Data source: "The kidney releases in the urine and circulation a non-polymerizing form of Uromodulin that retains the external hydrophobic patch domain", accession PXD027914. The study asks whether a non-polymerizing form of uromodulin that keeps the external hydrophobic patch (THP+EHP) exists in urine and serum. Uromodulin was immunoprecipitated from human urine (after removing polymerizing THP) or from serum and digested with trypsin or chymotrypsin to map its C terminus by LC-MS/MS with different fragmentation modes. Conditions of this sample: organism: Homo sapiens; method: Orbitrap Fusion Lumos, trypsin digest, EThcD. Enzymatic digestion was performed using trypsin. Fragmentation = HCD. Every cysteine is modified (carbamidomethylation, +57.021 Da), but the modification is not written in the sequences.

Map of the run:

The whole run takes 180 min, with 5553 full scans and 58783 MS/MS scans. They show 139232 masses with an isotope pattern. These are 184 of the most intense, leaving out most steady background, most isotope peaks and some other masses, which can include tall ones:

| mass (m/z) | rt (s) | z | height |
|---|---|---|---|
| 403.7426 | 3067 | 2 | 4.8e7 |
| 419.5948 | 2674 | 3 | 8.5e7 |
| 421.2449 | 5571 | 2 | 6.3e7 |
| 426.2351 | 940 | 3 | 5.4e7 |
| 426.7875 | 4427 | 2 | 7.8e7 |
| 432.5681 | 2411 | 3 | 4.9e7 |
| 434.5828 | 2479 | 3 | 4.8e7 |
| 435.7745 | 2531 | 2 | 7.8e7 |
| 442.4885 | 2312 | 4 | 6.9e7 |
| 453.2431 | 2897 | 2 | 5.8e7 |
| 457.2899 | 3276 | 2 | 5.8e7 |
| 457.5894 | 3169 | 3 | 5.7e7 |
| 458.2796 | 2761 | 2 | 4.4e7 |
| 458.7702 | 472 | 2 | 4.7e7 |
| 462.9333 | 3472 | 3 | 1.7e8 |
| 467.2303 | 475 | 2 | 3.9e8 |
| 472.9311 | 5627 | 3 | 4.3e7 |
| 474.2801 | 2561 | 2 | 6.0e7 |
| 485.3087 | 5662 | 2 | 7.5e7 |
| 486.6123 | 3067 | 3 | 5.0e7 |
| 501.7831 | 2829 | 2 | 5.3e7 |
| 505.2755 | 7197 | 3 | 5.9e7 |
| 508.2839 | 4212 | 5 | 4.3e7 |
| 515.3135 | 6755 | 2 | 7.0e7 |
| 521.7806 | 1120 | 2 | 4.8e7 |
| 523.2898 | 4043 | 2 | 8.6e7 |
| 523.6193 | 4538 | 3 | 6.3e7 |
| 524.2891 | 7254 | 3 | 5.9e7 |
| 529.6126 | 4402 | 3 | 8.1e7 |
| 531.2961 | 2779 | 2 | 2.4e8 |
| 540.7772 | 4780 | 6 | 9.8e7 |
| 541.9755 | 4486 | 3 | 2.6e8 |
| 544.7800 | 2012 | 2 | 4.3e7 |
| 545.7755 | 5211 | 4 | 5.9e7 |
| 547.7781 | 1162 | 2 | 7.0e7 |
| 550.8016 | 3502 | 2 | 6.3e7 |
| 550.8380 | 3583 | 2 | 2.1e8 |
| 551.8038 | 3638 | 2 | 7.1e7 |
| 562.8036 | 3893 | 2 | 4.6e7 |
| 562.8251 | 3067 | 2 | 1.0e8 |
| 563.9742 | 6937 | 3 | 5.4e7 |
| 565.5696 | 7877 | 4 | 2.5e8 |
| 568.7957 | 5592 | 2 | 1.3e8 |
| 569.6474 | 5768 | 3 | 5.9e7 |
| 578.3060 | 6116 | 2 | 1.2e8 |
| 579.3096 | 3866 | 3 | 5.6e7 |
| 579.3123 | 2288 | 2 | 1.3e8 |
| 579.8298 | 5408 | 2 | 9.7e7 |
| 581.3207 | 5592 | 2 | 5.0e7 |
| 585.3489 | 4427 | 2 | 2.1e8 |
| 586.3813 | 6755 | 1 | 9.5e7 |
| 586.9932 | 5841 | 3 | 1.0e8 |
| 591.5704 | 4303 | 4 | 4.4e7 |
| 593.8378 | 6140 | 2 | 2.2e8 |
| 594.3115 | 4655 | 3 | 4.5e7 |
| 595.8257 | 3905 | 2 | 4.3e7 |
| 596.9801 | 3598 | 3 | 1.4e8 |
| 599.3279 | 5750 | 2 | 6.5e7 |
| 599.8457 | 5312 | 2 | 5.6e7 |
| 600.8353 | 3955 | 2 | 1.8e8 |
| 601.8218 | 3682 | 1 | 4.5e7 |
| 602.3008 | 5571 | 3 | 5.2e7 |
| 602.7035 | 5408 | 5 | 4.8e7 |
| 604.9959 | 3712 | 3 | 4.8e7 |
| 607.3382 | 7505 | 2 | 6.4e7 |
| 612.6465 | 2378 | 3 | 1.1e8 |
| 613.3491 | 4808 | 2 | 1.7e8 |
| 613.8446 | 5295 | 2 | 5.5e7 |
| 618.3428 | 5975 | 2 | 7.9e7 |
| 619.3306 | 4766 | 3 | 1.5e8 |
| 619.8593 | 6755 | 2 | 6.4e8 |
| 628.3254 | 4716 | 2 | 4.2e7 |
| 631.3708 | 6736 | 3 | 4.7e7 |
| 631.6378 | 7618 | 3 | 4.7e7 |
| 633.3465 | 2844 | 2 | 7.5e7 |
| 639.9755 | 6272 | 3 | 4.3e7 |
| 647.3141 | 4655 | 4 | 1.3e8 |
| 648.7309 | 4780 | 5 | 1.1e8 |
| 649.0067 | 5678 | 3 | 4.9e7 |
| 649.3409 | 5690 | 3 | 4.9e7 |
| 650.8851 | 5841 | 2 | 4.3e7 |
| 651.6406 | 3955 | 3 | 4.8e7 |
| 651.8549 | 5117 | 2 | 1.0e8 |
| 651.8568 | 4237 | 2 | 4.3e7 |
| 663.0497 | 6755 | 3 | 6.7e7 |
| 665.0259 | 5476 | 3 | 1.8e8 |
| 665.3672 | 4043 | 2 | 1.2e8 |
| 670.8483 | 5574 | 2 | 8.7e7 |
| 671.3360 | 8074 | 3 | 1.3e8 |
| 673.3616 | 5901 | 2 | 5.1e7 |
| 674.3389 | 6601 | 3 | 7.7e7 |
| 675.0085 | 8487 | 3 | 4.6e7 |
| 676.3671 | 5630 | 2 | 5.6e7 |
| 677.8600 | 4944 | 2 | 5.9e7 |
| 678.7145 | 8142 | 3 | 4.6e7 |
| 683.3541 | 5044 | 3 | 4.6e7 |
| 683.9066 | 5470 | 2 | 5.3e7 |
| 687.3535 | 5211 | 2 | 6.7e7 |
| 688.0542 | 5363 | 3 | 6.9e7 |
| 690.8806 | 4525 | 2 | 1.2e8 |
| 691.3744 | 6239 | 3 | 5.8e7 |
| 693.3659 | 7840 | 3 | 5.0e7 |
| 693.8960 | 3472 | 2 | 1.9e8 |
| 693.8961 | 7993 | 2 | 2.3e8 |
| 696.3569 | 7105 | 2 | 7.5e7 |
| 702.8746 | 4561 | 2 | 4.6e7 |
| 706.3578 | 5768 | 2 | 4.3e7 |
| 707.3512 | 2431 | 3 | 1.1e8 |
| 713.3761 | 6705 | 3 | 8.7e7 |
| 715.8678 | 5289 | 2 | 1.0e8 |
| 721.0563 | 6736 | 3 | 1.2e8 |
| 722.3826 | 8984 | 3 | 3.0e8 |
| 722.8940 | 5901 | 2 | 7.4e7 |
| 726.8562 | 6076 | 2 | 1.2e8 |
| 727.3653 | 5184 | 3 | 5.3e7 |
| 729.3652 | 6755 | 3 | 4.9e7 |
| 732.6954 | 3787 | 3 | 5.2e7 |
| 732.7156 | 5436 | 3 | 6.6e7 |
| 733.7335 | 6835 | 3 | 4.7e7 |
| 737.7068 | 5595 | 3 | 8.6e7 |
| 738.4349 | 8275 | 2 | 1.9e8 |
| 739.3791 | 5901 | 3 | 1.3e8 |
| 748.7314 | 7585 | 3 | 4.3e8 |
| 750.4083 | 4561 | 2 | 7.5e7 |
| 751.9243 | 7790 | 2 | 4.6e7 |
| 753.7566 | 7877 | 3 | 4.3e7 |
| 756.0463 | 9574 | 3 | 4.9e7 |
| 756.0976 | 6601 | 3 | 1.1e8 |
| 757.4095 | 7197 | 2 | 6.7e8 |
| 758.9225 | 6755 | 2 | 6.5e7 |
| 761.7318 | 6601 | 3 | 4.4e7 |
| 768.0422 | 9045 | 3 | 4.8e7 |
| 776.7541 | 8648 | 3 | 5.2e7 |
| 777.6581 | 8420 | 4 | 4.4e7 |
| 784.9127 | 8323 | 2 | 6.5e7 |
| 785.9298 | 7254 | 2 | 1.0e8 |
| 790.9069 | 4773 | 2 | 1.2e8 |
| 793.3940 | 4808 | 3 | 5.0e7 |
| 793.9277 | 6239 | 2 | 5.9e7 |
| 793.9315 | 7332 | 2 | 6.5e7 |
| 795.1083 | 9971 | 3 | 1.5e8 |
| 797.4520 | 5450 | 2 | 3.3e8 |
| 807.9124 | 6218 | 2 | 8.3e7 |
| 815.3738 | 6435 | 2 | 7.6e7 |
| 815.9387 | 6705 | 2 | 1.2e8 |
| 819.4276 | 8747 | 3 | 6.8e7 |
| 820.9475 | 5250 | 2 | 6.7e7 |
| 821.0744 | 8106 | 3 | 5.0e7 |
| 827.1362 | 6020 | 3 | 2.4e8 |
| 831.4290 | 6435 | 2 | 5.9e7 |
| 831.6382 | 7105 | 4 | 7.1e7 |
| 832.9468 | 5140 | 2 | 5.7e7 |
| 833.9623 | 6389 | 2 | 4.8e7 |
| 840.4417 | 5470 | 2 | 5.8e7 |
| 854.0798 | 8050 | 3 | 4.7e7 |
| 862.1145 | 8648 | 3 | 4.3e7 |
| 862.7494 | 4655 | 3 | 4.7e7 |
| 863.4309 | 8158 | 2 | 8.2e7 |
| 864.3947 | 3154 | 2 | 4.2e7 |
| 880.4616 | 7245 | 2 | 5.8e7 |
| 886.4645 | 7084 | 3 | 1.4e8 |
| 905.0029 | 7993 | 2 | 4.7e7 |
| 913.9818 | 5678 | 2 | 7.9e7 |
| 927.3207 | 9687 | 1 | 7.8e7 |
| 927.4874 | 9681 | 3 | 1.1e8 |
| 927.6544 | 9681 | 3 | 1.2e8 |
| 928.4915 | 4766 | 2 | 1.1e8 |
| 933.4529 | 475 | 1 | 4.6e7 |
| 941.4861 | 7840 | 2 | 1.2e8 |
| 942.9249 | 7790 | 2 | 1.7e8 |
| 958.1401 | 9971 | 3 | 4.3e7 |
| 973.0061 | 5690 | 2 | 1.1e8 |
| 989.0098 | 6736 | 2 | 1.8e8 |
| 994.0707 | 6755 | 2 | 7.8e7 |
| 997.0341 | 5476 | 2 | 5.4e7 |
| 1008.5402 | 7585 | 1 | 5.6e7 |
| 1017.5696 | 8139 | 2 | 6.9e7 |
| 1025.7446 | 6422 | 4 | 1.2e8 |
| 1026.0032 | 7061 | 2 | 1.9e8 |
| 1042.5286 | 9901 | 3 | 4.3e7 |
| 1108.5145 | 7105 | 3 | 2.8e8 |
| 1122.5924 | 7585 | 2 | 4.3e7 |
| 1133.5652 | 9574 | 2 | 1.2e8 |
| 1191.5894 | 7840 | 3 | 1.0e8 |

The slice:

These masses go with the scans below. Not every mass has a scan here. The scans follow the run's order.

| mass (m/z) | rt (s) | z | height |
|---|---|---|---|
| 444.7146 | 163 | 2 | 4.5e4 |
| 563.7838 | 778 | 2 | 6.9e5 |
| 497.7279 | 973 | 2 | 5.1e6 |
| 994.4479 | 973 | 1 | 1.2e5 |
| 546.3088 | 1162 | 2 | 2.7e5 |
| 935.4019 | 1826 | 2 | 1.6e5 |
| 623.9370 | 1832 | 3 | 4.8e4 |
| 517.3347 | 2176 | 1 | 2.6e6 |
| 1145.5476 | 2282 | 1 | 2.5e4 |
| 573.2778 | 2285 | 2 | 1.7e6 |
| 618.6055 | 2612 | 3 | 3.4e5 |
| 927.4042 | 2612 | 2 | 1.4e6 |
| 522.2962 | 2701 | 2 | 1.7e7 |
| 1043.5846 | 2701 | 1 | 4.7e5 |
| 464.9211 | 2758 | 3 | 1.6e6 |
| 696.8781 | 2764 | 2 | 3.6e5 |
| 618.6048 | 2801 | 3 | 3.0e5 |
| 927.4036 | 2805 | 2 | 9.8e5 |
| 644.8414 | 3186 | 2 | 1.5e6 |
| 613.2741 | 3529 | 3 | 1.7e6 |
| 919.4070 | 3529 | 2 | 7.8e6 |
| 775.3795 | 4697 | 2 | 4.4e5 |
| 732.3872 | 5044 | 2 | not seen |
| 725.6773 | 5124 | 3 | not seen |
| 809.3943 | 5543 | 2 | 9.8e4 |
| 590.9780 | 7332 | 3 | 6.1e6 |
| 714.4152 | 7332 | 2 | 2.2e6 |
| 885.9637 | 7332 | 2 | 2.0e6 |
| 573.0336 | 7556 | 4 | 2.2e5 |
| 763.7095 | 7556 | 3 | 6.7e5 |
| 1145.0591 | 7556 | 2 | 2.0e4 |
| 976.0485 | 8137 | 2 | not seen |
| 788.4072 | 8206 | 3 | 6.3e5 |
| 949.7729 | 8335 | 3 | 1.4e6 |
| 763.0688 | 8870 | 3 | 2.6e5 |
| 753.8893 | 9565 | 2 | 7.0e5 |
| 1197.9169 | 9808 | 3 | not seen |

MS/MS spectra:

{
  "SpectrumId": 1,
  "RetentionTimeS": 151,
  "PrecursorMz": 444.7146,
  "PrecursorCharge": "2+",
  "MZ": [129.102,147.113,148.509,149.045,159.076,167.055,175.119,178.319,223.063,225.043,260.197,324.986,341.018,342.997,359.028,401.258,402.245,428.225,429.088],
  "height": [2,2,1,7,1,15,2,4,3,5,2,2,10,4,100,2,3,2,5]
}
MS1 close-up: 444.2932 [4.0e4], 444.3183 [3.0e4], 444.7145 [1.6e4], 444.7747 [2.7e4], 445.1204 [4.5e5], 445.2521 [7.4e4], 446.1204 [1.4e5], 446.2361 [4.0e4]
Interpretation: VFADGHDK [30%]
Fragment ions:
mz,ion
147.113,y1 +K
129.102,y1-H2O

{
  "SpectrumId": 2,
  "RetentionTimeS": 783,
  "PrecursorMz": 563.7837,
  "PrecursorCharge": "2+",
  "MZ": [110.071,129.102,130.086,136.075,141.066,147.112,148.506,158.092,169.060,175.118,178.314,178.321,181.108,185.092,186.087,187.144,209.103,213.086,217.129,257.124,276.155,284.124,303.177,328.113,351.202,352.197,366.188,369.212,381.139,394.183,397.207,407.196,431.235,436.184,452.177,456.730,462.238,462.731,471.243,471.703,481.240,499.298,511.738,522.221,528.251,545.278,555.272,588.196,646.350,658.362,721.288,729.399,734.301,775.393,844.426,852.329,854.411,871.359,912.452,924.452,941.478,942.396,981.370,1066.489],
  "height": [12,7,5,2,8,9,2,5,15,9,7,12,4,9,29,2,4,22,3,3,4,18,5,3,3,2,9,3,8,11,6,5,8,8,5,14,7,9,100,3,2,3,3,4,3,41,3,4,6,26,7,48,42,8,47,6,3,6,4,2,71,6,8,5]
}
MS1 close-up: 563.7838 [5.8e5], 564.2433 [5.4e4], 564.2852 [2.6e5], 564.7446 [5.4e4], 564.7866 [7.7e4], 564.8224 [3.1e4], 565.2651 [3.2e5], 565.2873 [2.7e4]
Interpretation: ANPDALNQQR [99%]
Fragment ions:
mz,ion
175.118,y1 +R
303.177,y2 +Q
431.235,y3 +Q
545.278,y4 +N
658.362,y5 +L
729.399,y6 +A
844.426,y7 +D
941.478,y8 +P
471.243,y8^2
186.087,b2 +AN
528.251,y4-NH3
924.452,y8-NH3
462.238,y8-H2O^2
462.731,y8-NH3^2
169.060,b2-NH3
381.139,b4-NH3
452.177,b5-NH3
158.092,a2
555.272,parent-NH3^2
185.092,int. PD-CO
213.086,int. PD
257.124,int. QQ
284.124,int. PDA
397.207,int. PDAL

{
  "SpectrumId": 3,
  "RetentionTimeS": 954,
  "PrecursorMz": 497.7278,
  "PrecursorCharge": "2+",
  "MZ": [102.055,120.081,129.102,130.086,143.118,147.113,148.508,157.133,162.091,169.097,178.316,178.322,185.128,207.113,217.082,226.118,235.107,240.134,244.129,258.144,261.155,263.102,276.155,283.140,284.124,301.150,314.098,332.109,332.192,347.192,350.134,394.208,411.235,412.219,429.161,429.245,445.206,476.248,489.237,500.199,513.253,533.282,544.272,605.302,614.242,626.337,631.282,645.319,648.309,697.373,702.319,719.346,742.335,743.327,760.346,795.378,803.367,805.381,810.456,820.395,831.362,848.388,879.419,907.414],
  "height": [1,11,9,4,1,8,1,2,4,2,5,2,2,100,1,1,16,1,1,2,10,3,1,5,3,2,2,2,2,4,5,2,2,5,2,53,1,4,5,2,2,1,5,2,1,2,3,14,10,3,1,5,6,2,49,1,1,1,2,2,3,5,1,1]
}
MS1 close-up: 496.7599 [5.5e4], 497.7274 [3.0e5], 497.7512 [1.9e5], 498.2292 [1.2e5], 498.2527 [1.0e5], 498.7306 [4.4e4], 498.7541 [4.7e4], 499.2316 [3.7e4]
Interpretation: SFDTDPANK [99%]
Fragment ions:
mz,ion
147.113,y1 +K
261.155,y2 +N
332.192,y3 +A
429.245,y4 +P
544.272,y5 +D
645.319,y6 +T
760.346,y7 +D
907.414,y8 +F
235.107,b2 +SF
350.134,b3 +D
129.102,y1-H2O
130.086,y1-NH3
244.129,y2-NH3
411.235,y4-H2O
412.219,y4-NH3
742.335,y7-H2O
743.327,y7-NH3
445.206,y8-H2O^2
207.113,a2
169.097,int. PA
217.082,int. DT
263.102,int. FD
283.140,int. PAN
284.124,int. DPA
314.098,int. DTD-H2O
332.109,int. DTD
429.161,int. DTDP
120.081,imm F
Apparently also in the isolation window: AIIAIHNSR (2+), giving b2 185.128, y4 513.253, y5 626.337, y6 697.373, y7 810.456

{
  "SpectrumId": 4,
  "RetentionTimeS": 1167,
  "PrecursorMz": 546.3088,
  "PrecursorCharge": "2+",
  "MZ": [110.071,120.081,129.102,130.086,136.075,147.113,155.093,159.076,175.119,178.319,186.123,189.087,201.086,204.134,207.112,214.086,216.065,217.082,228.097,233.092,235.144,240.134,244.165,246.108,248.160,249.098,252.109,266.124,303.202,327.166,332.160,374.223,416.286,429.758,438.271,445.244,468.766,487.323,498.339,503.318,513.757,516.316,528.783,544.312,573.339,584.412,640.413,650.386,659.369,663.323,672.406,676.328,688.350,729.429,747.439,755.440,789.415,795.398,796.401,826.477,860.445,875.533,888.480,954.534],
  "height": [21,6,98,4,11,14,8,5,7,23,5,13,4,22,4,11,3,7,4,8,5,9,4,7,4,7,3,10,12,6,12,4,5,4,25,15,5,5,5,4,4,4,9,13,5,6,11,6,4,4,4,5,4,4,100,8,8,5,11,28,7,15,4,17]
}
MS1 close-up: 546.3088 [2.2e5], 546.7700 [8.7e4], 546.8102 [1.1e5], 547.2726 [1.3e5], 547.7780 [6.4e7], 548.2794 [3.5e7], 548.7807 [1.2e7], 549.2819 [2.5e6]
Interpretation: SEKPYALVGK [99%]
Fragment ions:
mz,ion
147.113,y1 +K
204.134,y2 +G
303.202,y3 +V
416.286,y4 +L
487.323,y5 +A
244.165,y5^2
650.386,y6 +Y
747.439,y7 +P
374.223,y7^2
875.533,y8 +K
438.271,y8^2
217.082,b2 +SE
676.328,b6
789.415,b7 +L
888.480,b8 +V
129.102,y1-H2O
130.086,y1-NH3
186.123,y2-H2O
429.758,y8-NH3^2
327.166,b3-H2O
189.087,a2
332.160,int. PYA
445.244,int. PYAL
544.312,int. PYALV
136.075,imm Y

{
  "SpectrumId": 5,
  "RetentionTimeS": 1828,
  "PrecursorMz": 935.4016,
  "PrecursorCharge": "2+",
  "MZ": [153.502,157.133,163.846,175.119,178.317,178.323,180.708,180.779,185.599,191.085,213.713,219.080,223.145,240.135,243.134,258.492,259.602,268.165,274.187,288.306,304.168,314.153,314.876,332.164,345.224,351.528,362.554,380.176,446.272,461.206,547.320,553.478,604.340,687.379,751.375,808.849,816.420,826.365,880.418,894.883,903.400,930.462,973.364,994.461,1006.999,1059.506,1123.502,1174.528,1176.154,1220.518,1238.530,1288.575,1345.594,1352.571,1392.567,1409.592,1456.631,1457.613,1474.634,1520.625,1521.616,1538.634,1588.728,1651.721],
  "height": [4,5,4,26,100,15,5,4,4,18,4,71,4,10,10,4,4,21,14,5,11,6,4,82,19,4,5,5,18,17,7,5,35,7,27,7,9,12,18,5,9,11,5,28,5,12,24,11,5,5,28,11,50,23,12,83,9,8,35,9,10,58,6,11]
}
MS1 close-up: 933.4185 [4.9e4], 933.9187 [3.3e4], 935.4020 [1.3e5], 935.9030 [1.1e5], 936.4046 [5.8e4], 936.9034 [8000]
Interpretation: M[+15.9949]ALEGNDENEM[+15.9949]GTTAVR [99%]
Fragment ions:
mz,ion
175.119,y1 +R
274.187,y2 +V
345.224,y3 +A
446.272,y4 +T
547.320,y5 +T
604.340,y6 +G
751.375,y7 +M[+15.9949]
880.418,y8 +E
994.461,y9 +N
1123.502,y10 +E
1238.530,y11 +D
1352.571,y12 +N
1409.592,y13 +G
1538.634,y14 +E
1651.721,y15 +L
826.365,y15^2
219.080,b2 +M[+15.9949]A
332.164,b3 +L
461.206,b4 +E
687.379,y7-CH4SO
816.420,y8-CH4SO
930.462,y9-CH4SO
1059.506,y10-CH4SO
1174.528,y11-CH4SO
1220.518,y11-H2O
1288.575,y12-CH4SO
1345.594,y13-CH4SO
1392.567,y13-NH3
1474.634,y14-CH4SO
1520.625,y14-H2O
1521.616,y14-NH3
268.165,b3-CH4SO
314.153,b3-H2O
973.364,b9-NH3
191.085,a2
304.168,a3
903.400,parent-CH4SO^2
243.134,int. LE

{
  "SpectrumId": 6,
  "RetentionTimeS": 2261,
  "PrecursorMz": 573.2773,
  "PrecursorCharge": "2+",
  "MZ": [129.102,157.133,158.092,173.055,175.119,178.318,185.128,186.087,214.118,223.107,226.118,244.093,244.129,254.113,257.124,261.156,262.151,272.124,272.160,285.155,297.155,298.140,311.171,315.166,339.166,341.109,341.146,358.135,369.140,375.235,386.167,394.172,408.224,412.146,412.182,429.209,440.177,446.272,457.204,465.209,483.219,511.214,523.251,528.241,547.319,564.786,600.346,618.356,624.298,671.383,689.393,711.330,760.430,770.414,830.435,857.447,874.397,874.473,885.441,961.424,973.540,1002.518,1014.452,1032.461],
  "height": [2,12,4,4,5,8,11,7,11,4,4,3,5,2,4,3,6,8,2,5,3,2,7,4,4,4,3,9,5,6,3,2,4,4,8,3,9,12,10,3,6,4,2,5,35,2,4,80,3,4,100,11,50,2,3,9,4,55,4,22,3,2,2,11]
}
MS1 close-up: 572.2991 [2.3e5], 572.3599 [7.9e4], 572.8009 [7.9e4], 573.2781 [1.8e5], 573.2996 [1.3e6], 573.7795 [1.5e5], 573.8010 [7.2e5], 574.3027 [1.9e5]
Interpretation: IASYSTDFNK [90%]
Fragment ions:
mz,ion
261.156,y2 +NK
408.224,y3 +F
523.251,y4 +D
624.298,y5 +T
711.330,y6 +S
874.397,y7 +Y
961.424,y8 +S
1032.461,y9 +A
185.128,b2 +IA
272.160,b3 +S
129.102,y1-H2O
244.129,y2-NH3
1014.452,y9-H2O
157.133,a2
Apparently also in the isolation window: GDVNAAATALSR (2+), giving b2 173.055, y1 175.119, y2 262.151, b3 272.124, y3 375.235, b4 386.167, y4 446.272, b5 457.204, b6 528.241, y5 547.319, y6 618.356, y7 689.393, y8 760.430, y9 874.473, y10 973.540

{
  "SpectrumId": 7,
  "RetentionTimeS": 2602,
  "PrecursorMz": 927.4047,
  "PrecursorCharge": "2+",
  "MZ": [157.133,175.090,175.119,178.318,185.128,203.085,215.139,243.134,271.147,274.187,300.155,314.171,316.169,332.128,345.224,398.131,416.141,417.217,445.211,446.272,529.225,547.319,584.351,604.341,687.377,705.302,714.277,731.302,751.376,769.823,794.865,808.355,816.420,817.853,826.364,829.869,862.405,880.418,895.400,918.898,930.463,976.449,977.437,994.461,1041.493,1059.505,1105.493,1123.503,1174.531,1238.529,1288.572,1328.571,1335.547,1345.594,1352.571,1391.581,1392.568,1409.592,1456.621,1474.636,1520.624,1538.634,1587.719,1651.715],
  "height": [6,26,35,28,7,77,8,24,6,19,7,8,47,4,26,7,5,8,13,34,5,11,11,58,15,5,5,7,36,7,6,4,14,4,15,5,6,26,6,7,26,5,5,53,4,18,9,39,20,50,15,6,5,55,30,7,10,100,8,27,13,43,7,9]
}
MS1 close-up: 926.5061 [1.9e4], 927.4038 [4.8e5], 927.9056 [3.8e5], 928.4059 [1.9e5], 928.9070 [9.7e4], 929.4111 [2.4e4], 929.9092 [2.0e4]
Relative to scan 5, this peptide measures about 15.99 Da lighter. The peaks in common include that scan's y9, y10, y11, y12, y13, y14, y15 and y15^2. Shifted by that mass: that scan's b2 to 203.085, b3 to 316.169, b4 to 445.211.
Interpretation: MALEGNDENEM[+15.9949]GTTAVR [99%]
Fragment ions:
mz,ion
175.119,y1 +R
274.187,y2 +V
345.224,y3 +A
446.272,y4 +T
547.319,y5 +T
604.341,y6 +G
751.376,y7 +M[+15.9949]
880.418,y8 +E
994.461,y9 +N
1123.503,y10 +E
1238.529,y11 +D
1352.571,y12 +N
1409.592,y13 +G
705.302,y13^2
1538.634,y14 +E
769.823,y14^2
1651.715,y15 +L
826.364,y15^2
203.085,b2 +MA
316.169,b3 +L
445.211,b4 +E
731.302,b7 +GND
687.377,y7-CH4SO
816.420,y8-CH4SO
862.405,y8-H2O
930.463,y9-CH4SO
976.449,y9-H2O
977.437,y9-NH3
1059.505,y10-CH4SO
1105.493,y10-H2O
1174.531,y11-CH4SO
1288.572,y12-CH4SO
1335.547,y12-NH3
1345.594,y13-CH4SO
1391.581,y13-H2O
1392.568,y13-NH3
1474.636,y14-CH4SO
1520.624,y14-H2O
1587.719,y15-CH4SO
817.853,y15-NH3^2
714.277,b7-NH3
175.090,a2
417.217,a4
895.400,parent-CH4SO^2
157.133,int. AL-CO
185.128,int. AL
215.139,int. LE-CO
243.134,int. LE
300.155,int. LEG
314.171,int. ALE
416.141,int. EGND

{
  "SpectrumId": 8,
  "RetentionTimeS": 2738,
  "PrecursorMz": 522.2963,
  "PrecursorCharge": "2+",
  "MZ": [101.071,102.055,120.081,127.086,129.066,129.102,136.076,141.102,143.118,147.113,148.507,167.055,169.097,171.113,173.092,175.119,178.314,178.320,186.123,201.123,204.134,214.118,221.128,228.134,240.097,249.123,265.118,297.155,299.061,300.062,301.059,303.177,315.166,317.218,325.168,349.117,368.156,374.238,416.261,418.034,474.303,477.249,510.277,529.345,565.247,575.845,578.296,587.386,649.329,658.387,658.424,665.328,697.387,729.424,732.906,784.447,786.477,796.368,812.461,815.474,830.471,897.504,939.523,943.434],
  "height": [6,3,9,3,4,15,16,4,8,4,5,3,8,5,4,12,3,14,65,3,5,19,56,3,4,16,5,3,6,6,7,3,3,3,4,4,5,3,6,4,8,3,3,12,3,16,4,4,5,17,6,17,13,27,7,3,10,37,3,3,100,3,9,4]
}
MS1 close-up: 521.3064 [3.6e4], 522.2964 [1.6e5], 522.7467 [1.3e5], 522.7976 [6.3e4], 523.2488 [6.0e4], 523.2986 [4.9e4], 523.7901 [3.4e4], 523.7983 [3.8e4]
Interpretation: NVTAELIQR [90%] or NVTAELLQR [10%]
The I/L forms fit the peaks equally well.
Fragment ions (top candidate):
mz,ion
175.119,y1 +R
303.177,y2 +Q
416.261,y3 +I
529.345,y4 +L
658.387,y5 +E
729.424,y6 +A
830.471,y7 +T
214.118,b2 +NV
315.166,b3 +T
812.461,y7-H2O
297.155,b3-H2O
186.123,a2
173.092,int. TA
201.123,int. VT
101.071,imm Q
102.055,imm E
Apparently also in the isolation window: TFMSTCLKG (2+), giving y2 204.134, b2 249.123, y3 317.218, y4 477.249, y5 578.296, y6 665.328, y7 796.368, y8 943.434

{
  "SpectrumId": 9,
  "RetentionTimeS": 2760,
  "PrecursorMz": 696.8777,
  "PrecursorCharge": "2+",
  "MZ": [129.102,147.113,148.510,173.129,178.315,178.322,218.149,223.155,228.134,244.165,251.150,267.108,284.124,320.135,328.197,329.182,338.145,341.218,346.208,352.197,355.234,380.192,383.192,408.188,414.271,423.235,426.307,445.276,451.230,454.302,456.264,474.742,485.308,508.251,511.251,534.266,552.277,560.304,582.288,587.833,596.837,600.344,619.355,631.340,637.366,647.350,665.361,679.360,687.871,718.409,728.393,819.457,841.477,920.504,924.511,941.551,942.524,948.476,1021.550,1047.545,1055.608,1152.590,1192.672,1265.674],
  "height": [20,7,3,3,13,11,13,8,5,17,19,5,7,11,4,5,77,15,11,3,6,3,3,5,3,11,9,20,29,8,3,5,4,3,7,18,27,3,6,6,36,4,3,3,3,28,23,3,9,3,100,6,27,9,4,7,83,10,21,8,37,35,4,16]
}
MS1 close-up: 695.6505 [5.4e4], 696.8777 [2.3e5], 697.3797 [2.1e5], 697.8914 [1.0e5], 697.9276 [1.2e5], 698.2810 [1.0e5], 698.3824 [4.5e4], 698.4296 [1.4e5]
Interpretation: AEHLTLPADVQAK [99%]
Fragment ions:
mz,ion
147.113,y1 +K
218.149,y2 +A
346.208,y3 +Q
445.276,y4 +V
560.304,y5 +D
631.340,y6 +A
728.393,y7 +P
841.477,y8 +L
942.524,y9 +T
1055.608,y10 +L
1192.672,y11 +H
596.837,y11^2
338.145,b3 +AEH
451.230,b4 +L
552.277,b5 +T
665.361,b6 +L
948.476,b9 +PAD
474.742,b9^2
1047.545,b10 +V
129.102,y1-H2O
328.197,y3-H2O
329.182,y3-NH3
924.511,y9-H2O
587.833,y11-H2O^2
320.135,b3-H2O
534.266,b5-H2O
647.350,b6-H2O
423.235,a4
637.366,a6
687.871,parent-H2O^2
223.155,int. HL-CO
228.134,int. VQ
251.150,int. HL
267.108,int. EH
284.124,int. PAD
352.197,int. HLT
380.192,int. EHL
383.192,int. PADV
511.251,int. PADVQ
582.288,int. PADVQA
Apparently also in the isolation window: KLMTTTSELITR (2+), giving y6 718.409, y7 819.457, y8 920.504, y9 1021.550, y10 1152.590, y11 1265.674

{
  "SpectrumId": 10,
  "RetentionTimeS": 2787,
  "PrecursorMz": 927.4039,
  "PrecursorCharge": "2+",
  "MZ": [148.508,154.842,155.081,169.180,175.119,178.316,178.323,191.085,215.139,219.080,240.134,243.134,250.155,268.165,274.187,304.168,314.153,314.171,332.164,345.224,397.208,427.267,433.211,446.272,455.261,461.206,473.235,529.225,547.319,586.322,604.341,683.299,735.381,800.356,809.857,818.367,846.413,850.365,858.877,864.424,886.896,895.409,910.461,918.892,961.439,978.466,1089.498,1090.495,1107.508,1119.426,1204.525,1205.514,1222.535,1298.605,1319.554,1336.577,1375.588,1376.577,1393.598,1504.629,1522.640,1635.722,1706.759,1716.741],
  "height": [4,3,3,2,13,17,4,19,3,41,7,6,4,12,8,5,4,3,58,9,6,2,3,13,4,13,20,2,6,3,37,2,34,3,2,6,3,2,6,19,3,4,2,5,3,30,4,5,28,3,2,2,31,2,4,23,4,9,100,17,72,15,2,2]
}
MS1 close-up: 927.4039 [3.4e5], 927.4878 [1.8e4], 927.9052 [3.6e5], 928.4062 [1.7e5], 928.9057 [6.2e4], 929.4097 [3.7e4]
The same precursor as scan 7, but 3 min later. A modification may sit on another residue here, which would move the fragments between the two sites. Recurring here: scan 7's y1, y2, y3, y4, y5 and y6.
Interpretation: M[+15.9949]ALEGNDENEMGTTAVR [99%]
Fragment ions:
mz,ion
175.119,y1 +R
274.187,y2 +V
345.224,y3 +A
446.272,y4 +T
547.319,y5 +T
604.341,y6 +G
735.381,y7 +M
864.424,y8 +E
978.466,y9 +N
1107.508,y10 +E
1222.535,y11 +D
1336.577,y12 +N
1393.598,y13 +G
1522.640,y14 +E
1635.722,y15 +L
818.367,y15^2
1706.759,y16 +A
219.080,b2 +M[+15.9949]A
332.164,b3 +L
461.206,b4 +E
1119.426,b10
846.413,y8-H2O
961.439,y9-NH3
1089.498,y10-H2O
1204.525,y11-H2O
1205.514,y11-NH3
1319.554,y12-NH3
1375.588,y13-H2O
1376.577,y13-NH3
1504.629,y14-H2O
809.857,y15-NH3^2
155.081,b2-CH4SO
268.165,b3-CH4SO
314.153,b3-H2O
397.208,b4-CH4SO
683.299,b7-CH4SO
191.085,a2
304.168,a3
433.211,a4
895.409,parent-CH4SO^2
918.892,parent-NH3^2
215.139,int. LE-CO
243.134,int. LE
314.171,int. ALE
1090.495,y10-H2O M+1

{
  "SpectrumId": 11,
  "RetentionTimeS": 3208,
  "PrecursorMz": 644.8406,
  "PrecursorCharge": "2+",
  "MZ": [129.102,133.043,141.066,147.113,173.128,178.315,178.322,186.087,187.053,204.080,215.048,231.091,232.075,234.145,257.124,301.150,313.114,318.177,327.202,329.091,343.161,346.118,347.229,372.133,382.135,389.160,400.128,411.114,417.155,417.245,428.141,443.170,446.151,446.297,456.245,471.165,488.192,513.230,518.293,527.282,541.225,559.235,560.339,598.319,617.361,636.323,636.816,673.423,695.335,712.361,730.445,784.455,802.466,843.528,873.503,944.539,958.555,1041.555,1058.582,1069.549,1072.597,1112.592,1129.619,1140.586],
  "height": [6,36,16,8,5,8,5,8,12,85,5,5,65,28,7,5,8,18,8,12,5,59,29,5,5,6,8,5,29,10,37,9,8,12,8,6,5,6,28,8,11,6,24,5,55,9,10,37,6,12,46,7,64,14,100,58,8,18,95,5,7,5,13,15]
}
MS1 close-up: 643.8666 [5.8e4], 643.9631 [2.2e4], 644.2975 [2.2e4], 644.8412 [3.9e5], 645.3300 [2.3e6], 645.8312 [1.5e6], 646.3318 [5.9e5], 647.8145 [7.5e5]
Interpretation: ESNDLIVTVNGK [99%]
Fragment ions:
mz,ion
147.113,y1 +K
318.177,y3 +NG
417.245,y4 +V
518.293,y5 +T
617.361,y6 +V
730.445,y7 +I
843.528,y8 +L
958.555,y9 +D
1072.597,y10 +N
446.151,b4
559.235,b5 +L
129.102,y1-H2O
301.150,y3-NH3
313.114,b3-H2O
428.141,b4-H2O
541.225,b5-H2O
636.323,parent-NH3^2
343.161,int. NDL
456.245,int. NDLI
Apparently also in the isolation window: CANAAELNVLSK (2+), giving b2 232.075, y2 234.145, b3 346.118, y3 347.229, b4 417.155, y4 446.297, b5 488.192, y5 560.339, y6 673.423, y7 802.466, y8 873.503, y9 944.539, y10 1058.582, y11 1129.619

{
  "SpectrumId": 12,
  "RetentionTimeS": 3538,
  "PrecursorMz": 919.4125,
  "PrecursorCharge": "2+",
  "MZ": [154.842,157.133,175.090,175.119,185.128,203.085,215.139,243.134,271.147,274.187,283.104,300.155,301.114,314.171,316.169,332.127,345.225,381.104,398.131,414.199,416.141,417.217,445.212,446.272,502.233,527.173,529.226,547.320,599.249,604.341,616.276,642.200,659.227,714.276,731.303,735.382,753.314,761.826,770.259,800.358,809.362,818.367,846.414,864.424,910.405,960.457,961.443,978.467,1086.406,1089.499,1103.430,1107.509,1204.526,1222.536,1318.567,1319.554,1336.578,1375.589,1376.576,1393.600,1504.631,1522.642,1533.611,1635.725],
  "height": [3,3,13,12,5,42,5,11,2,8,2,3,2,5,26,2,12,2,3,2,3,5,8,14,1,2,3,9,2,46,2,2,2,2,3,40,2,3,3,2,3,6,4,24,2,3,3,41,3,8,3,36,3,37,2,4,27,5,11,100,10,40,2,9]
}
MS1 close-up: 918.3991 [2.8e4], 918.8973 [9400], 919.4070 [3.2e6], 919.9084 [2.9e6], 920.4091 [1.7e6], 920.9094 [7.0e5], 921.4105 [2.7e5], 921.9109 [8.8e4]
Against scan 10, the neutral mass is about 15.98 Da lighter. Shared peaks include that scan's y9, y10, y11, y12, y13, y14, y15 and y15^2. Moved by the same mass: that scan's b4 to 445.212, b10 to 1103.430.
Interpretation: MALEGNDENEMGTTAVR [90%]
Fragment ions:
mz,ion
175.119,y1 +R
274.187,y2 +V
345.225,y3 +A
446.272,y4 +T
547.320,y5 +T
604.341,y6 +G
735.382,y7 +M
864.424,y8 +E
978.467,y9 +N
1107.509,y10 +E
1222.536,y11 +D
1336.578,y12 +N
1393.600,y13 +G
1522.642,y14 +E
761.826,y14^2
1635.725,y15 +L
818.367,y15^2
203.085,b2 +MA
316.169,b3 +L
445.212,b4 +E
502.233,b5 +G
616.276,b6 +N
731.303,b7 +D
1103.430,b10 +ENE
846.414,y8-H2O
960.457,y9-H2O
961.443,y9-NH3
1089.499,y10-H2O
1204.526,y11-H2O
1318.567,y12-H2O
1319.554,y12-NH3
1375.589,y13-H2O
1376.576,y13-NH3
1504.631,y14-H2O
753.314,y14-NH3^2
809.362,y15-H2O^2
599.249,b6-NH3
714.276,b7-NH3
1086.406,b10-NH3
175.090,a2
417.217,a4
910.405,parent-H2O^2
157.133,int. AL-CO
185.128,int. AL
215.139,int. LE-CO
243.134,int. LE
283.104,int. EGN-H2O
300.155,int. LEG
301.114,int. EGN
314.171,int. ALE
414.199,int. LEGN
416.141,int. EGND

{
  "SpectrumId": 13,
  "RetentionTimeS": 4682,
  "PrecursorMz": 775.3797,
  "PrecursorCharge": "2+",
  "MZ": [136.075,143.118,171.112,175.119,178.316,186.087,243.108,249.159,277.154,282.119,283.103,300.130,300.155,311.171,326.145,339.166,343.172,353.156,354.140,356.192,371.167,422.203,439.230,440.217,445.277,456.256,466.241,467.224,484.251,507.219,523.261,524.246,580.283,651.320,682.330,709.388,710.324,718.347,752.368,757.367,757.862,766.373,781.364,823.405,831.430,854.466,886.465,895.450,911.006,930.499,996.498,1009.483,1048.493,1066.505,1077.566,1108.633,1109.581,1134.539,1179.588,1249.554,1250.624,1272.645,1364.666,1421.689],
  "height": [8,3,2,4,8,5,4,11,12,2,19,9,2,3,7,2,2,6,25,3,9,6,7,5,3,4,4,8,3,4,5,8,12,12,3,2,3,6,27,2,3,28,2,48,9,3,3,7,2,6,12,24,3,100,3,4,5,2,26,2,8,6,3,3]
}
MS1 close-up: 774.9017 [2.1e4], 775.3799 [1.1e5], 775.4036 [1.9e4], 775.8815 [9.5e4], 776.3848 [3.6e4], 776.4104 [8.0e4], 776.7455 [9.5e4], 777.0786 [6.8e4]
Interpretation: DTGPTFVINGSGEVR isolated at M+1 [60%] or VQQQNLSGLDYER [5%]
The evidence is split between these peptides.
Fragment ions (top candidate):
mz,ion
175.119,y1 +R
930.499,y9
1077.566,y10 +F
831.430,b8
766.373,parent-NH3^2

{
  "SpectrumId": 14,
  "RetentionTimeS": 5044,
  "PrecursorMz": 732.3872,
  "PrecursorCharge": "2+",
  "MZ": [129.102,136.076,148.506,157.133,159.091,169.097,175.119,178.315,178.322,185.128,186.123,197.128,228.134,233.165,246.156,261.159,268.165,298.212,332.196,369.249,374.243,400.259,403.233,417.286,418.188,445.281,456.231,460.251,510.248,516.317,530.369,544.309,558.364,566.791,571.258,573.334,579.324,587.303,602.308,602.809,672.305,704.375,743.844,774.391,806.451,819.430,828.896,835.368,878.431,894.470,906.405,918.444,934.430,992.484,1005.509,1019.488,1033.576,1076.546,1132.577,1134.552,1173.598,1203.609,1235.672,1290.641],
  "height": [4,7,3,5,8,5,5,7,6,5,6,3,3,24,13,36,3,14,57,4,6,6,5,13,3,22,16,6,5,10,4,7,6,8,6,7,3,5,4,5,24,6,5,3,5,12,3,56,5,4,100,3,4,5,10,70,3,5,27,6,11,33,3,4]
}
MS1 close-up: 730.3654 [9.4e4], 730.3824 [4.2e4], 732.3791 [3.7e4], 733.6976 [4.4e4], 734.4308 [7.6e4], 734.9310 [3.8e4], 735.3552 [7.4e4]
Interpretation: FLALLAYTDSHGR [99%]
Fragment ions:
mz,ion
175.119,y1 +R
456.231,y4 +SHG
571.258,y5 +D
672.305,y6 +T
835.368,y7 +Y
418.188,y7^2
906.405,y8 +A
1019.488,y9 +L
510.248,y9^2
1132.577,y10 +L
566.791,y10^2
1203.609,y11 +A
602.308,y11^2
261.159,b2 +FL
332.196,b3 +A
445.281,b4 +L
558.364,b5 +L
233.165,a2
417.286,a4
530.369,a5
157.133,int. LA-CO
185.128,int. LA
298.212,int. LAL
369.249,int. ALLA
136.076,imm Y
602.809,y11^2 M+1
Apparently also in the isolation window: INTTNLNLYQLR (2+), giving b2 228.134, y4 579.324, y6 806.451, y8 1033.576, y10 1235.672

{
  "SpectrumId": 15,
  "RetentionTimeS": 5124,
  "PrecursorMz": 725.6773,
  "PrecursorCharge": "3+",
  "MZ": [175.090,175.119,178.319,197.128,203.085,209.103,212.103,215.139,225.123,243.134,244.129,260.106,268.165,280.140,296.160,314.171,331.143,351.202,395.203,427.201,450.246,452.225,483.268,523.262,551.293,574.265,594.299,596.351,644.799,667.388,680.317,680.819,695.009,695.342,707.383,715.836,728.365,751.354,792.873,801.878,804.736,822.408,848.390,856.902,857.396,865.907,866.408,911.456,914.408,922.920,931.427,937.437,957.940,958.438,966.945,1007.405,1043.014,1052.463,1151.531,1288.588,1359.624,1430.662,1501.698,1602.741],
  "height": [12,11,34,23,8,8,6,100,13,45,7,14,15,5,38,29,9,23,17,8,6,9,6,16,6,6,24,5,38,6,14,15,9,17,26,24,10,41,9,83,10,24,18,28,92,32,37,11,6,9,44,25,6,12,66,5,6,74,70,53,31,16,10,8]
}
Interpretation: ELAMQTAAAHVDDDLAQGYR [99%]
Fragment ions:
mz,ion
175.119,y1 +R
395.203,y3 +GY
523.262,y4 +Q
594.299,y5 +A
707.383,y6 +L
822.408,y7 +D
937.437,y8 +D
1052.463,y9 +D
1151.531,y10 +V
1288.588,y11 +H
644.799,y11^2
1359.624,y12 +A
680.317,y12^2
1430.662,y13 +A
715.836,y13^2
1501.698,y14 +A
751.354,y14^2
1602.741,y15 +T
801.878,y15^2
865.907,y16^2 +Q
931.427,y17^2 +M
966.945,y18^2 +A
243.134,b2 +EL
314.171,b3 +A
792.873,y15-H2O^2
856.902,y16-H2O^2
857.396,y16-NH3^2
922.920,y17-NH3^2
957.940,y18-H2O^2
958.438,y18-NH3^2
225.123,b2-H2O
296.160,b3-H2O
427.201,b4-H2O
215.139,a2
175.090,int. AM-CO
203.085,int. AM
209.103,int. AH
244.129,int. TAA
260.106,int. MQ
280.140,int. AAH
331.143,int. AMQ
680.819,y12^2 M+1
866.408,y16^2 M+1

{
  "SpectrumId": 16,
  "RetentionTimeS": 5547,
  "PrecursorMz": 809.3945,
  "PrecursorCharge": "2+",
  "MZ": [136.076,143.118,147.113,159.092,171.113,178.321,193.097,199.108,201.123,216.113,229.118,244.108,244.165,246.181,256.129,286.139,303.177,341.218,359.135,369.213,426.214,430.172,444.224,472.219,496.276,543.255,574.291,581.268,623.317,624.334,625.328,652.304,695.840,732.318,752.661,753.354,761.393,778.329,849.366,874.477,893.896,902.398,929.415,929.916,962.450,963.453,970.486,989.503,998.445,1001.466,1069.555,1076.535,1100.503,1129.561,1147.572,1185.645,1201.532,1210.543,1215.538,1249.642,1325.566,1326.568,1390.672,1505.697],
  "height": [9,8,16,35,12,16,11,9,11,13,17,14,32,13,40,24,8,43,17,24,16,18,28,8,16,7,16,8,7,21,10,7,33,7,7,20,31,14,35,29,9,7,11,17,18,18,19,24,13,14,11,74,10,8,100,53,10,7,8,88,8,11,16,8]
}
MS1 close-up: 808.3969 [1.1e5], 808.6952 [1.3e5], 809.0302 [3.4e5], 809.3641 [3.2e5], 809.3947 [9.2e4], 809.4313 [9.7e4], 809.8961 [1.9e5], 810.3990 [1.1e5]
Interpretation: GYQEAVTYSFIDPK [90%]
Fragment ions:
mz,ion
147.113,y1 +K
244.165,y2 +P
970.486,y8
1069.555,y9 +V
426.214,y7-H2O^2
732.318,b7-NH3
193.097,a2
136.076,imm Y

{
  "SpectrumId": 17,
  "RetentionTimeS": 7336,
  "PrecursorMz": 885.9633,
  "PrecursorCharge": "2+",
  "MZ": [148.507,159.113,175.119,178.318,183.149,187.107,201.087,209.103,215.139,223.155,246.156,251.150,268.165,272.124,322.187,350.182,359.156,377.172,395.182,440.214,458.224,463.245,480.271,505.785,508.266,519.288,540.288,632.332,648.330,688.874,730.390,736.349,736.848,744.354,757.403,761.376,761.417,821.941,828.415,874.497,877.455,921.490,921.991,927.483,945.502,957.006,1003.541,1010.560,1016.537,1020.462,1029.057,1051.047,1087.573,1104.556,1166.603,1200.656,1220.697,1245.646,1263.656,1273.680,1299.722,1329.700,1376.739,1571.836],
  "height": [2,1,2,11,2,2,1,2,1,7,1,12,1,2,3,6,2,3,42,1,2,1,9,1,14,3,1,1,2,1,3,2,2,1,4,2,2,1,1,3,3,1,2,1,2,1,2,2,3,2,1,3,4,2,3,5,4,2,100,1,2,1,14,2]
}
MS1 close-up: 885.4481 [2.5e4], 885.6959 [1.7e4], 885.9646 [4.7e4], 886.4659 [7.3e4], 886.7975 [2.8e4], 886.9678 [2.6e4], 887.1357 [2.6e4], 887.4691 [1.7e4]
Interpretation: WAHLPYELLETVSGR [99%]
Fragment ions:
mz,ion
175.119,y1 +R
519.288,y5
648.330,y6 +E
761.417,y7 +L
874.497,y8 +L
1003.541,y9 +E
1166.603,y10 +Y
1263.656,y11 +P
632.332,y11^2
1376.739,y12 +L
688.874,y12^2
757.403,y13^2 +H
395.182,b3 +WAH
508.266,b4 +L
1245.646,y11-H2O
377.172,b3-H2O
440.214,b7-H2O^2
480.271,a4
877.455,parent-NH3^2
159.113,int. VS-CO
187.107,int. VS
209.103,int. AH
223.155,int. HL-CO
251.150,int. HL
322.187,int. AHL

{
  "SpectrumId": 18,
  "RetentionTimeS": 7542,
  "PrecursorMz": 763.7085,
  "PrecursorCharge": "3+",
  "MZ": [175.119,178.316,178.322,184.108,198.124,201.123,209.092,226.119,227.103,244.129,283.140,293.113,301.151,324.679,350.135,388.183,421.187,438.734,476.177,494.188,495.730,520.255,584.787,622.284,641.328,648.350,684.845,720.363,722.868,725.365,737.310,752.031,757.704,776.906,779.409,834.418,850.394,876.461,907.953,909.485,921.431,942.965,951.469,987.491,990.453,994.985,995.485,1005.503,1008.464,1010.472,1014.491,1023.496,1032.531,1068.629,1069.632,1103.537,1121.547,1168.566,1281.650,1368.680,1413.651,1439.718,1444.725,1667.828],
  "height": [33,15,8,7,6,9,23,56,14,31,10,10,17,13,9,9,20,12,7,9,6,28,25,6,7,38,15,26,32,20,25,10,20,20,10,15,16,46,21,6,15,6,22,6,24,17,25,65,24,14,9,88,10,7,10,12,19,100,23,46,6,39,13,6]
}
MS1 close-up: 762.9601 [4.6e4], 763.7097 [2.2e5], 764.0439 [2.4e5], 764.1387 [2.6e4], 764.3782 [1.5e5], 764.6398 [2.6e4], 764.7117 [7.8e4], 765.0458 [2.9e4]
Interpretation: DKGSSFDIASIYELDKVMDR [99%]
Fragment ions:
mz,ion
175.119,y1 +R
421.187,y3 +MD
520.255,y4 +V
648.350,y5 +K
324.679,y5^2
876.461,y7 +LD
438.734,y7^2
1005.503,y8 +E
1168.566,y9 +Y
584.787,y9^2
1281.650,y10 +I
641.328,y10^2
1368.680,y11 +S
684.845,y11^2
1439.718,y12 +A
720.363,y12^2
776.906,y13^2 +I
1667.828,y14 +D
834.418,y14^2
907.953,y15^2 +F
951.469,y16^2 +S
994.985,y17^2 +S
1023.496,y18^2 +G
725.365,y19^3 +K
244.129,b2 +DK
301.151,b3 +G
388.183,b4 +S
622.284,b6 +SF
737.310,b7 +D
850.394,b8 +I
921.431,b9 +A
1008.464,b10 +S
1121.547,b11 +I
1413.651,b13 +YE
987.491,y8-H2O
1014.491,y18-H2O^2
226.119,b2-H2O
227.103,b2-NH3
283.140,b3-H2O
990.453,b10-H2O
495.730,b10-H2O^2
1103.537,b11-H2O
757.704,parent-H2O^3
201.123,int. SI
293.113,int. YE
350.135,int. SFD
995.485,y17^2 M+1

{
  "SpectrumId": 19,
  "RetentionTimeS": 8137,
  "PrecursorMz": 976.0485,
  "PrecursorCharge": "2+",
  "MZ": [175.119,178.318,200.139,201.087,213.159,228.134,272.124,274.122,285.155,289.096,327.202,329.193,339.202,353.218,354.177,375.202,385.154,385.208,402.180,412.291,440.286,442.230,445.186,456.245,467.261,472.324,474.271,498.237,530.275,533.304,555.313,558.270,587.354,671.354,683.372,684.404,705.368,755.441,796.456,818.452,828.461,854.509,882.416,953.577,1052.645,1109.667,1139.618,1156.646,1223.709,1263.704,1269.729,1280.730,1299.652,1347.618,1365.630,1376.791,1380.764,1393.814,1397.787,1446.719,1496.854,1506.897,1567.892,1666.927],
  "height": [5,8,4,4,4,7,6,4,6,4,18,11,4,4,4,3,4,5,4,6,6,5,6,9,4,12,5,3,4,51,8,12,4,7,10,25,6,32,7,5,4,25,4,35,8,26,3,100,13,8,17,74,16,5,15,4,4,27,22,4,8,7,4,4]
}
Interpretation: GVQCLIGNGVVVAPDALLR [99%]
Fragment ions:
mz,ion
175.119,y1 +R
472.324,y4 +ALL
587.354,y5 +D
684.404,y6 +P
755.441,y7 +A
854.509,y8 +V
953.577,y9 +V
1052.645,y10 +V
1109.667,y11 +G
1223.709,y12 +N
1280.730,y13 +G
1393.814,y14 +I
1506.897,y15 +L
1666.927,y16 +C
285.155,b3 +GVQ
445.186,b4 +C
558.270,b5 +L
671.354,b6 +I
1263.704,y13-NH3
1376.791,y14-NH3
882.416,b9-NH3
530.275,a5
200.139,int. VQ-CO
228.134,int. VQ
274.122,int. CL
289.096,int. QC
402.180,int. QCL

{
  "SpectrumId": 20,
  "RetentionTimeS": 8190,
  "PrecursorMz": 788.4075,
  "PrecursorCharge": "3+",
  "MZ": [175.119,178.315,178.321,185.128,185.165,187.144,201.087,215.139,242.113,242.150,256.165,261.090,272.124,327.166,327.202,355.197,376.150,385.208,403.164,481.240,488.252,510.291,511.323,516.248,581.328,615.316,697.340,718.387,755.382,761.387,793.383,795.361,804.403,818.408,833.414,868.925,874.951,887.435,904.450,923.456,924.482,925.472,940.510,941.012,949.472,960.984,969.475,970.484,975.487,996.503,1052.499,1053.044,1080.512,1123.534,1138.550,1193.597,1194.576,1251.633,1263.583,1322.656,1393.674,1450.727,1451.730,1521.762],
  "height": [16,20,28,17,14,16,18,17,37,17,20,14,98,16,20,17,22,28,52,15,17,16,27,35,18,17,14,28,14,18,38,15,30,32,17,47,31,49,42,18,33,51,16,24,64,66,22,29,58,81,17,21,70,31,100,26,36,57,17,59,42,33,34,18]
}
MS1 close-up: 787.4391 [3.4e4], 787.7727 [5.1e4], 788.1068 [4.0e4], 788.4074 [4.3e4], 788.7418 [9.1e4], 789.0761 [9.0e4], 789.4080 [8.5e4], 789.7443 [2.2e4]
Interpretation: AAEMIVLNAGAALYAADHAYSLK [99%]
Fragment ions:
mz,ion
510.291,y4
581.328,y5 +A
718.387,y6 +H
833.414,y7 +D
904.450,y8 +A
975.487,y9 +A
488.252,y9^2
1138.550,y10 +Y
1251.633,y11 +L
1450.727,y14 +GAA
1521.762,y15 +A
761.387,y15^2
818.408,y16^2 +N
874.951,y17^2 +L
924.482,y18^2 +V
272.124,b3 +AAE
403.164,b4 +M
516.248,b5 +I
615.316,b6 +V
185.128,int. AL
201.087,int. AE
256.165,int. AAL
261.090,int. EM
327.202,int. VLN
1451.730,y14 M+1

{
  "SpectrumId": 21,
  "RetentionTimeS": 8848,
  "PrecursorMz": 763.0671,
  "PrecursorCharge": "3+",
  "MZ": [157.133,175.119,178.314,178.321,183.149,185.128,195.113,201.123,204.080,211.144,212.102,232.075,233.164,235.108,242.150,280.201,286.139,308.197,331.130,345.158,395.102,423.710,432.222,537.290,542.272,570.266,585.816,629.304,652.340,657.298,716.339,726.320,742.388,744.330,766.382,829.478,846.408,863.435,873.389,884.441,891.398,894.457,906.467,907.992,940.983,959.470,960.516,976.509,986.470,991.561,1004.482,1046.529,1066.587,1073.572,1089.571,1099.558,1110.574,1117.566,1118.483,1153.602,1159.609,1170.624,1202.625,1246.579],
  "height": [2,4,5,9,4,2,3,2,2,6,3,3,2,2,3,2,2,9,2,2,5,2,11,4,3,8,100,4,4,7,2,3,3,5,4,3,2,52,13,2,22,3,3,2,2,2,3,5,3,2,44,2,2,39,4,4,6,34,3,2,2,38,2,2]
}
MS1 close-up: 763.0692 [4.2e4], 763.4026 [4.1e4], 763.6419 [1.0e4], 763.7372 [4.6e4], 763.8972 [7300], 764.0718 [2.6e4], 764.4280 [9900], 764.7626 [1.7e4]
Interpretation: DFLGHSSFILPPLPNTQFTR [99%]
Fragment ions:
mz,ion
175.119,y1 +R
652.340,y5
766.382,y6 +N
863.435,y7 +P
432.222,y7^2
1073.572,y9 +PL
537.290,y9^2
1170.624,y10 +P
585.816,y10^2
570.266,b5
657.298,b6 +S
744.330,b7 +S
891.398,b8 +F
1004.482,b9 +I
1117.566,b10 +L
846.408,y7-NH3
423.710,y7-NH3^2
1153.602,y10-NH3
726.320,b7-H2O
873.389,b8-H2O
986.470,b9-H2O
1099.558,b10-H2O
235.108,a2
542.272,a5
629.304,a6
716.339,a7
1089.571,a10
183.149,int. LP-CO
195.113,int. PP
211.144,int. LP
212.102,int. PN
308.197,int. LPP

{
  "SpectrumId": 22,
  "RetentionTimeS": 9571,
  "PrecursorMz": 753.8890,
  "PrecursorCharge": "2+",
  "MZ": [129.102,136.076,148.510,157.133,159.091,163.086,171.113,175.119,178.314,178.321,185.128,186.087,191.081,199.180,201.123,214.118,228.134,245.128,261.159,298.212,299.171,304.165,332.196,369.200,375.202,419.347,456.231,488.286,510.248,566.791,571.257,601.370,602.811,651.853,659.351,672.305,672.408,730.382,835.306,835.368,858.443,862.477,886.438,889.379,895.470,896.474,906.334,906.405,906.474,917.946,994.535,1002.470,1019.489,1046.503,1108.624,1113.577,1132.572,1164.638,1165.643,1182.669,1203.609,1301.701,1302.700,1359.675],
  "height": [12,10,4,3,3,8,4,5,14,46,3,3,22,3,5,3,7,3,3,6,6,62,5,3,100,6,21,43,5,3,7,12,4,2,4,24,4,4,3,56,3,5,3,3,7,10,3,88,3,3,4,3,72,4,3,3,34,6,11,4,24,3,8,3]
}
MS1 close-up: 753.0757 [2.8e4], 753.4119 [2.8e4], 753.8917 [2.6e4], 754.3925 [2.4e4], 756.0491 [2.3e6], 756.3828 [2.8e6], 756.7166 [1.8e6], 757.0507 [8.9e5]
Compared with scan 14, this peptide measures about 43.00 Da heavier. Recurring here: scan 14's y6, y7, y8, y9, y9^2, y10, y10^2 and y11. Moved by the same mass: scan 14's b2 to 304.165, b3 to 375.202, b4 to 488.286, b5 to 601.370.
Interpretation: [+43.0058]-FLALLAYTDSHGR [90%]
Fragment ions:
mz,ion
175.119,y1 +R
369.200,y3 +HG
456.231,y4 +S
571.257,y5 +D
672.305,y6 +T
835.368,y7 +Y
906.405,y8 +A
1019.489,y9 +L
510.248,y9^2
1132.572,y10 +L
566.791,y10^2
1203.609,y11 +A
191.081,b1 +[+43.0058]-F
304.165,b2 +L
375.202,b3 +A
488.286,b4 +L
601.370,b5 +L
672.408,b6 +A
889.379,y8-NH3
1002.470,y9-NH3
163.086,a1
157.133,int. LA-CO
185.128,int. LA
298.212,int. LAL
136.076,imm Y

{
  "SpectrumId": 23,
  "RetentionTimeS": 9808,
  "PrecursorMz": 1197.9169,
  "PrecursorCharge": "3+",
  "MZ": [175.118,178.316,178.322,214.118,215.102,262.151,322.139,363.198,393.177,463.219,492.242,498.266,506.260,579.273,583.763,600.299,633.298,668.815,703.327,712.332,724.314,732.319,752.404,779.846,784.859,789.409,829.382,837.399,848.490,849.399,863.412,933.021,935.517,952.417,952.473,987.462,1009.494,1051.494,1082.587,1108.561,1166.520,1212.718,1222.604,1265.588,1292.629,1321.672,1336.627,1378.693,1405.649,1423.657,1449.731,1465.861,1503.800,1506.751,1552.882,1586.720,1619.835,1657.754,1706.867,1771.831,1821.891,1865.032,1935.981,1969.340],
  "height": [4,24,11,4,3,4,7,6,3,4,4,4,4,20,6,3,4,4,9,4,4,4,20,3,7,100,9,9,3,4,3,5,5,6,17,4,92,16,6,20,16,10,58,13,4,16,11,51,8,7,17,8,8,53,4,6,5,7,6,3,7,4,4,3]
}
Interpretation: TTDYKDLDVDVASYAIDSLGAGVNVGYPISETSR [99%]
Fragment ions:
mz,ion
175.118,y1 +R
262.151,y2 +S
363.198,y3 +T
492.242,y4 +E
579.273,y5 +S
789.409,y7 +PI
952.473,y8 +Y
1009.494,y9 +G
1108.561,y10 +V
1222.604,y11 +N
1321.672,y12 +V
1378.693,y13 +G
1449.731,y14 +A
1506.751,y15 +G
1619.835,y16 +L
1706.867,y17 +S
1821.891,y18 +D
724.314,b6
837.399,b7 +L
952.417,b8 +D
1051.494,b9 +V
1166.520,b10 +D
583.763,b10^2
1265.588,b11 +V
633.298,b11^2
1336.627,b12 +A
668.815,b12^2
1423.657,b13 +S
712.332,b13^2
1586.720,b14 +Y
1657.754,b15 +A
829.382,b15^2
1405.649,b13-H2O
703.327,b13-H2O^2
784.859,b14-H2O^2
214.118,int. VN
215.102,int. DV
322.139,int. ASY
393.177,int. ASYA
463.219,int. YAID

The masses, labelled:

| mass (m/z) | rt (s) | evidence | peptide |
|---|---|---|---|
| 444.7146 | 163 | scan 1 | VFADGHDK (only a guess) |
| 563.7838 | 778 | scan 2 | ANPDALNQQR |
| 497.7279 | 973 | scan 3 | SFDTDPANK |
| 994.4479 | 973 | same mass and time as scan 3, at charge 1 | SFDTDPANK |
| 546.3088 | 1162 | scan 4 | SEKPYALVGK |
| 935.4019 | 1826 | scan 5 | M[+15.9949]ALEGNDENEM[+15.9949]GTTAVR |
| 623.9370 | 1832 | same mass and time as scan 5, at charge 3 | M[+15.9949]ALEGNDENEM[+15.9949]GTTAVR |
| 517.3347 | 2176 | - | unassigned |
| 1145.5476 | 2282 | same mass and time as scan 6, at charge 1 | IASYSTDFNK |
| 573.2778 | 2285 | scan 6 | IASYSTDFNK |
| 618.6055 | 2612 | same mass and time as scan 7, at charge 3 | MALEGNDENEM[+15.9949]GTTAVR |
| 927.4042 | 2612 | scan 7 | MALEGNDENEM[+15.9949]GTTAVR |
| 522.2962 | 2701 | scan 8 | NVTAELIQR |
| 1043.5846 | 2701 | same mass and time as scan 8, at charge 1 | NVTAELIQR |
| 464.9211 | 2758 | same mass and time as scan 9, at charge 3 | AEHLTLPADVQAK |
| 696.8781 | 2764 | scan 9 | AEHLTLPADVQAK |
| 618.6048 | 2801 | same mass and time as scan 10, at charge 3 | M[+15.9949]ALEGNDENEMGTTAVR |
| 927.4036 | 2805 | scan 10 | M[+15.9949]ALEGNDENEMGTTAVR |
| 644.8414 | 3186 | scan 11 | ESNDLIVTVNGK |
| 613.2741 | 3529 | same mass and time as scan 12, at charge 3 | MALEGNDENEMGTTAVR |
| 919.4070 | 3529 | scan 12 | MALEGNDENEMGTTAVR |
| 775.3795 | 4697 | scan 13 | DTGPTFVINGSGEVR isolated at M+1 (uncertain) |
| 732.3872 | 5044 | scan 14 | FLALLAYTDSHGR |
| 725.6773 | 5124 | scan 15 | ELAMQTAAAHVDDDLAQGYR |
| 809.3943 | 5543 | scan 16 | GYQEAVTYSFIDPK |
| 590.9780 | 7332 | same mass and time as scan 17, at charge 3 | WAHLPYELLETVSGR |
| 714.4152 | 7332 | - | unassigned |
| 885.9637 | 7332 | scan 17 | WAHLPYELLETVSGR |
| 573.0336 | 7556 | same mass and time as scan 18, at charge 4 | DKGSSFDIASIYELDKVMDR |
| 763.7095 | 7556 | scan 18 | DKGSSFDIASIYELDKVMDR |
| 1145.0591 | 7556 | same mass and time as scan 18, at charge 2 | DKGSSFDIASIYELDKVMDR |
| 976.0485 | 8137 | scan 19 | GVQCLIGNGVVVAPDALLR |
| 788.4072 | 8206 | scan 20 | AAEMIVLNAGAALYAADHAYSLK |
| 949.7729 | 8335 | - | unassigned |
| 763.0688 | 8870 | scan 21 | DFLGHSSFILPPLPNTQFTR |
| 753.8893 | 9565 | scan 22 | [+43.0058]-FLALLAYTDSHGR |
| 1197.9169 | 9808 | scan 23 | TTDYKDLDVDVASYAIDSLGAGVNVGYPISETSR |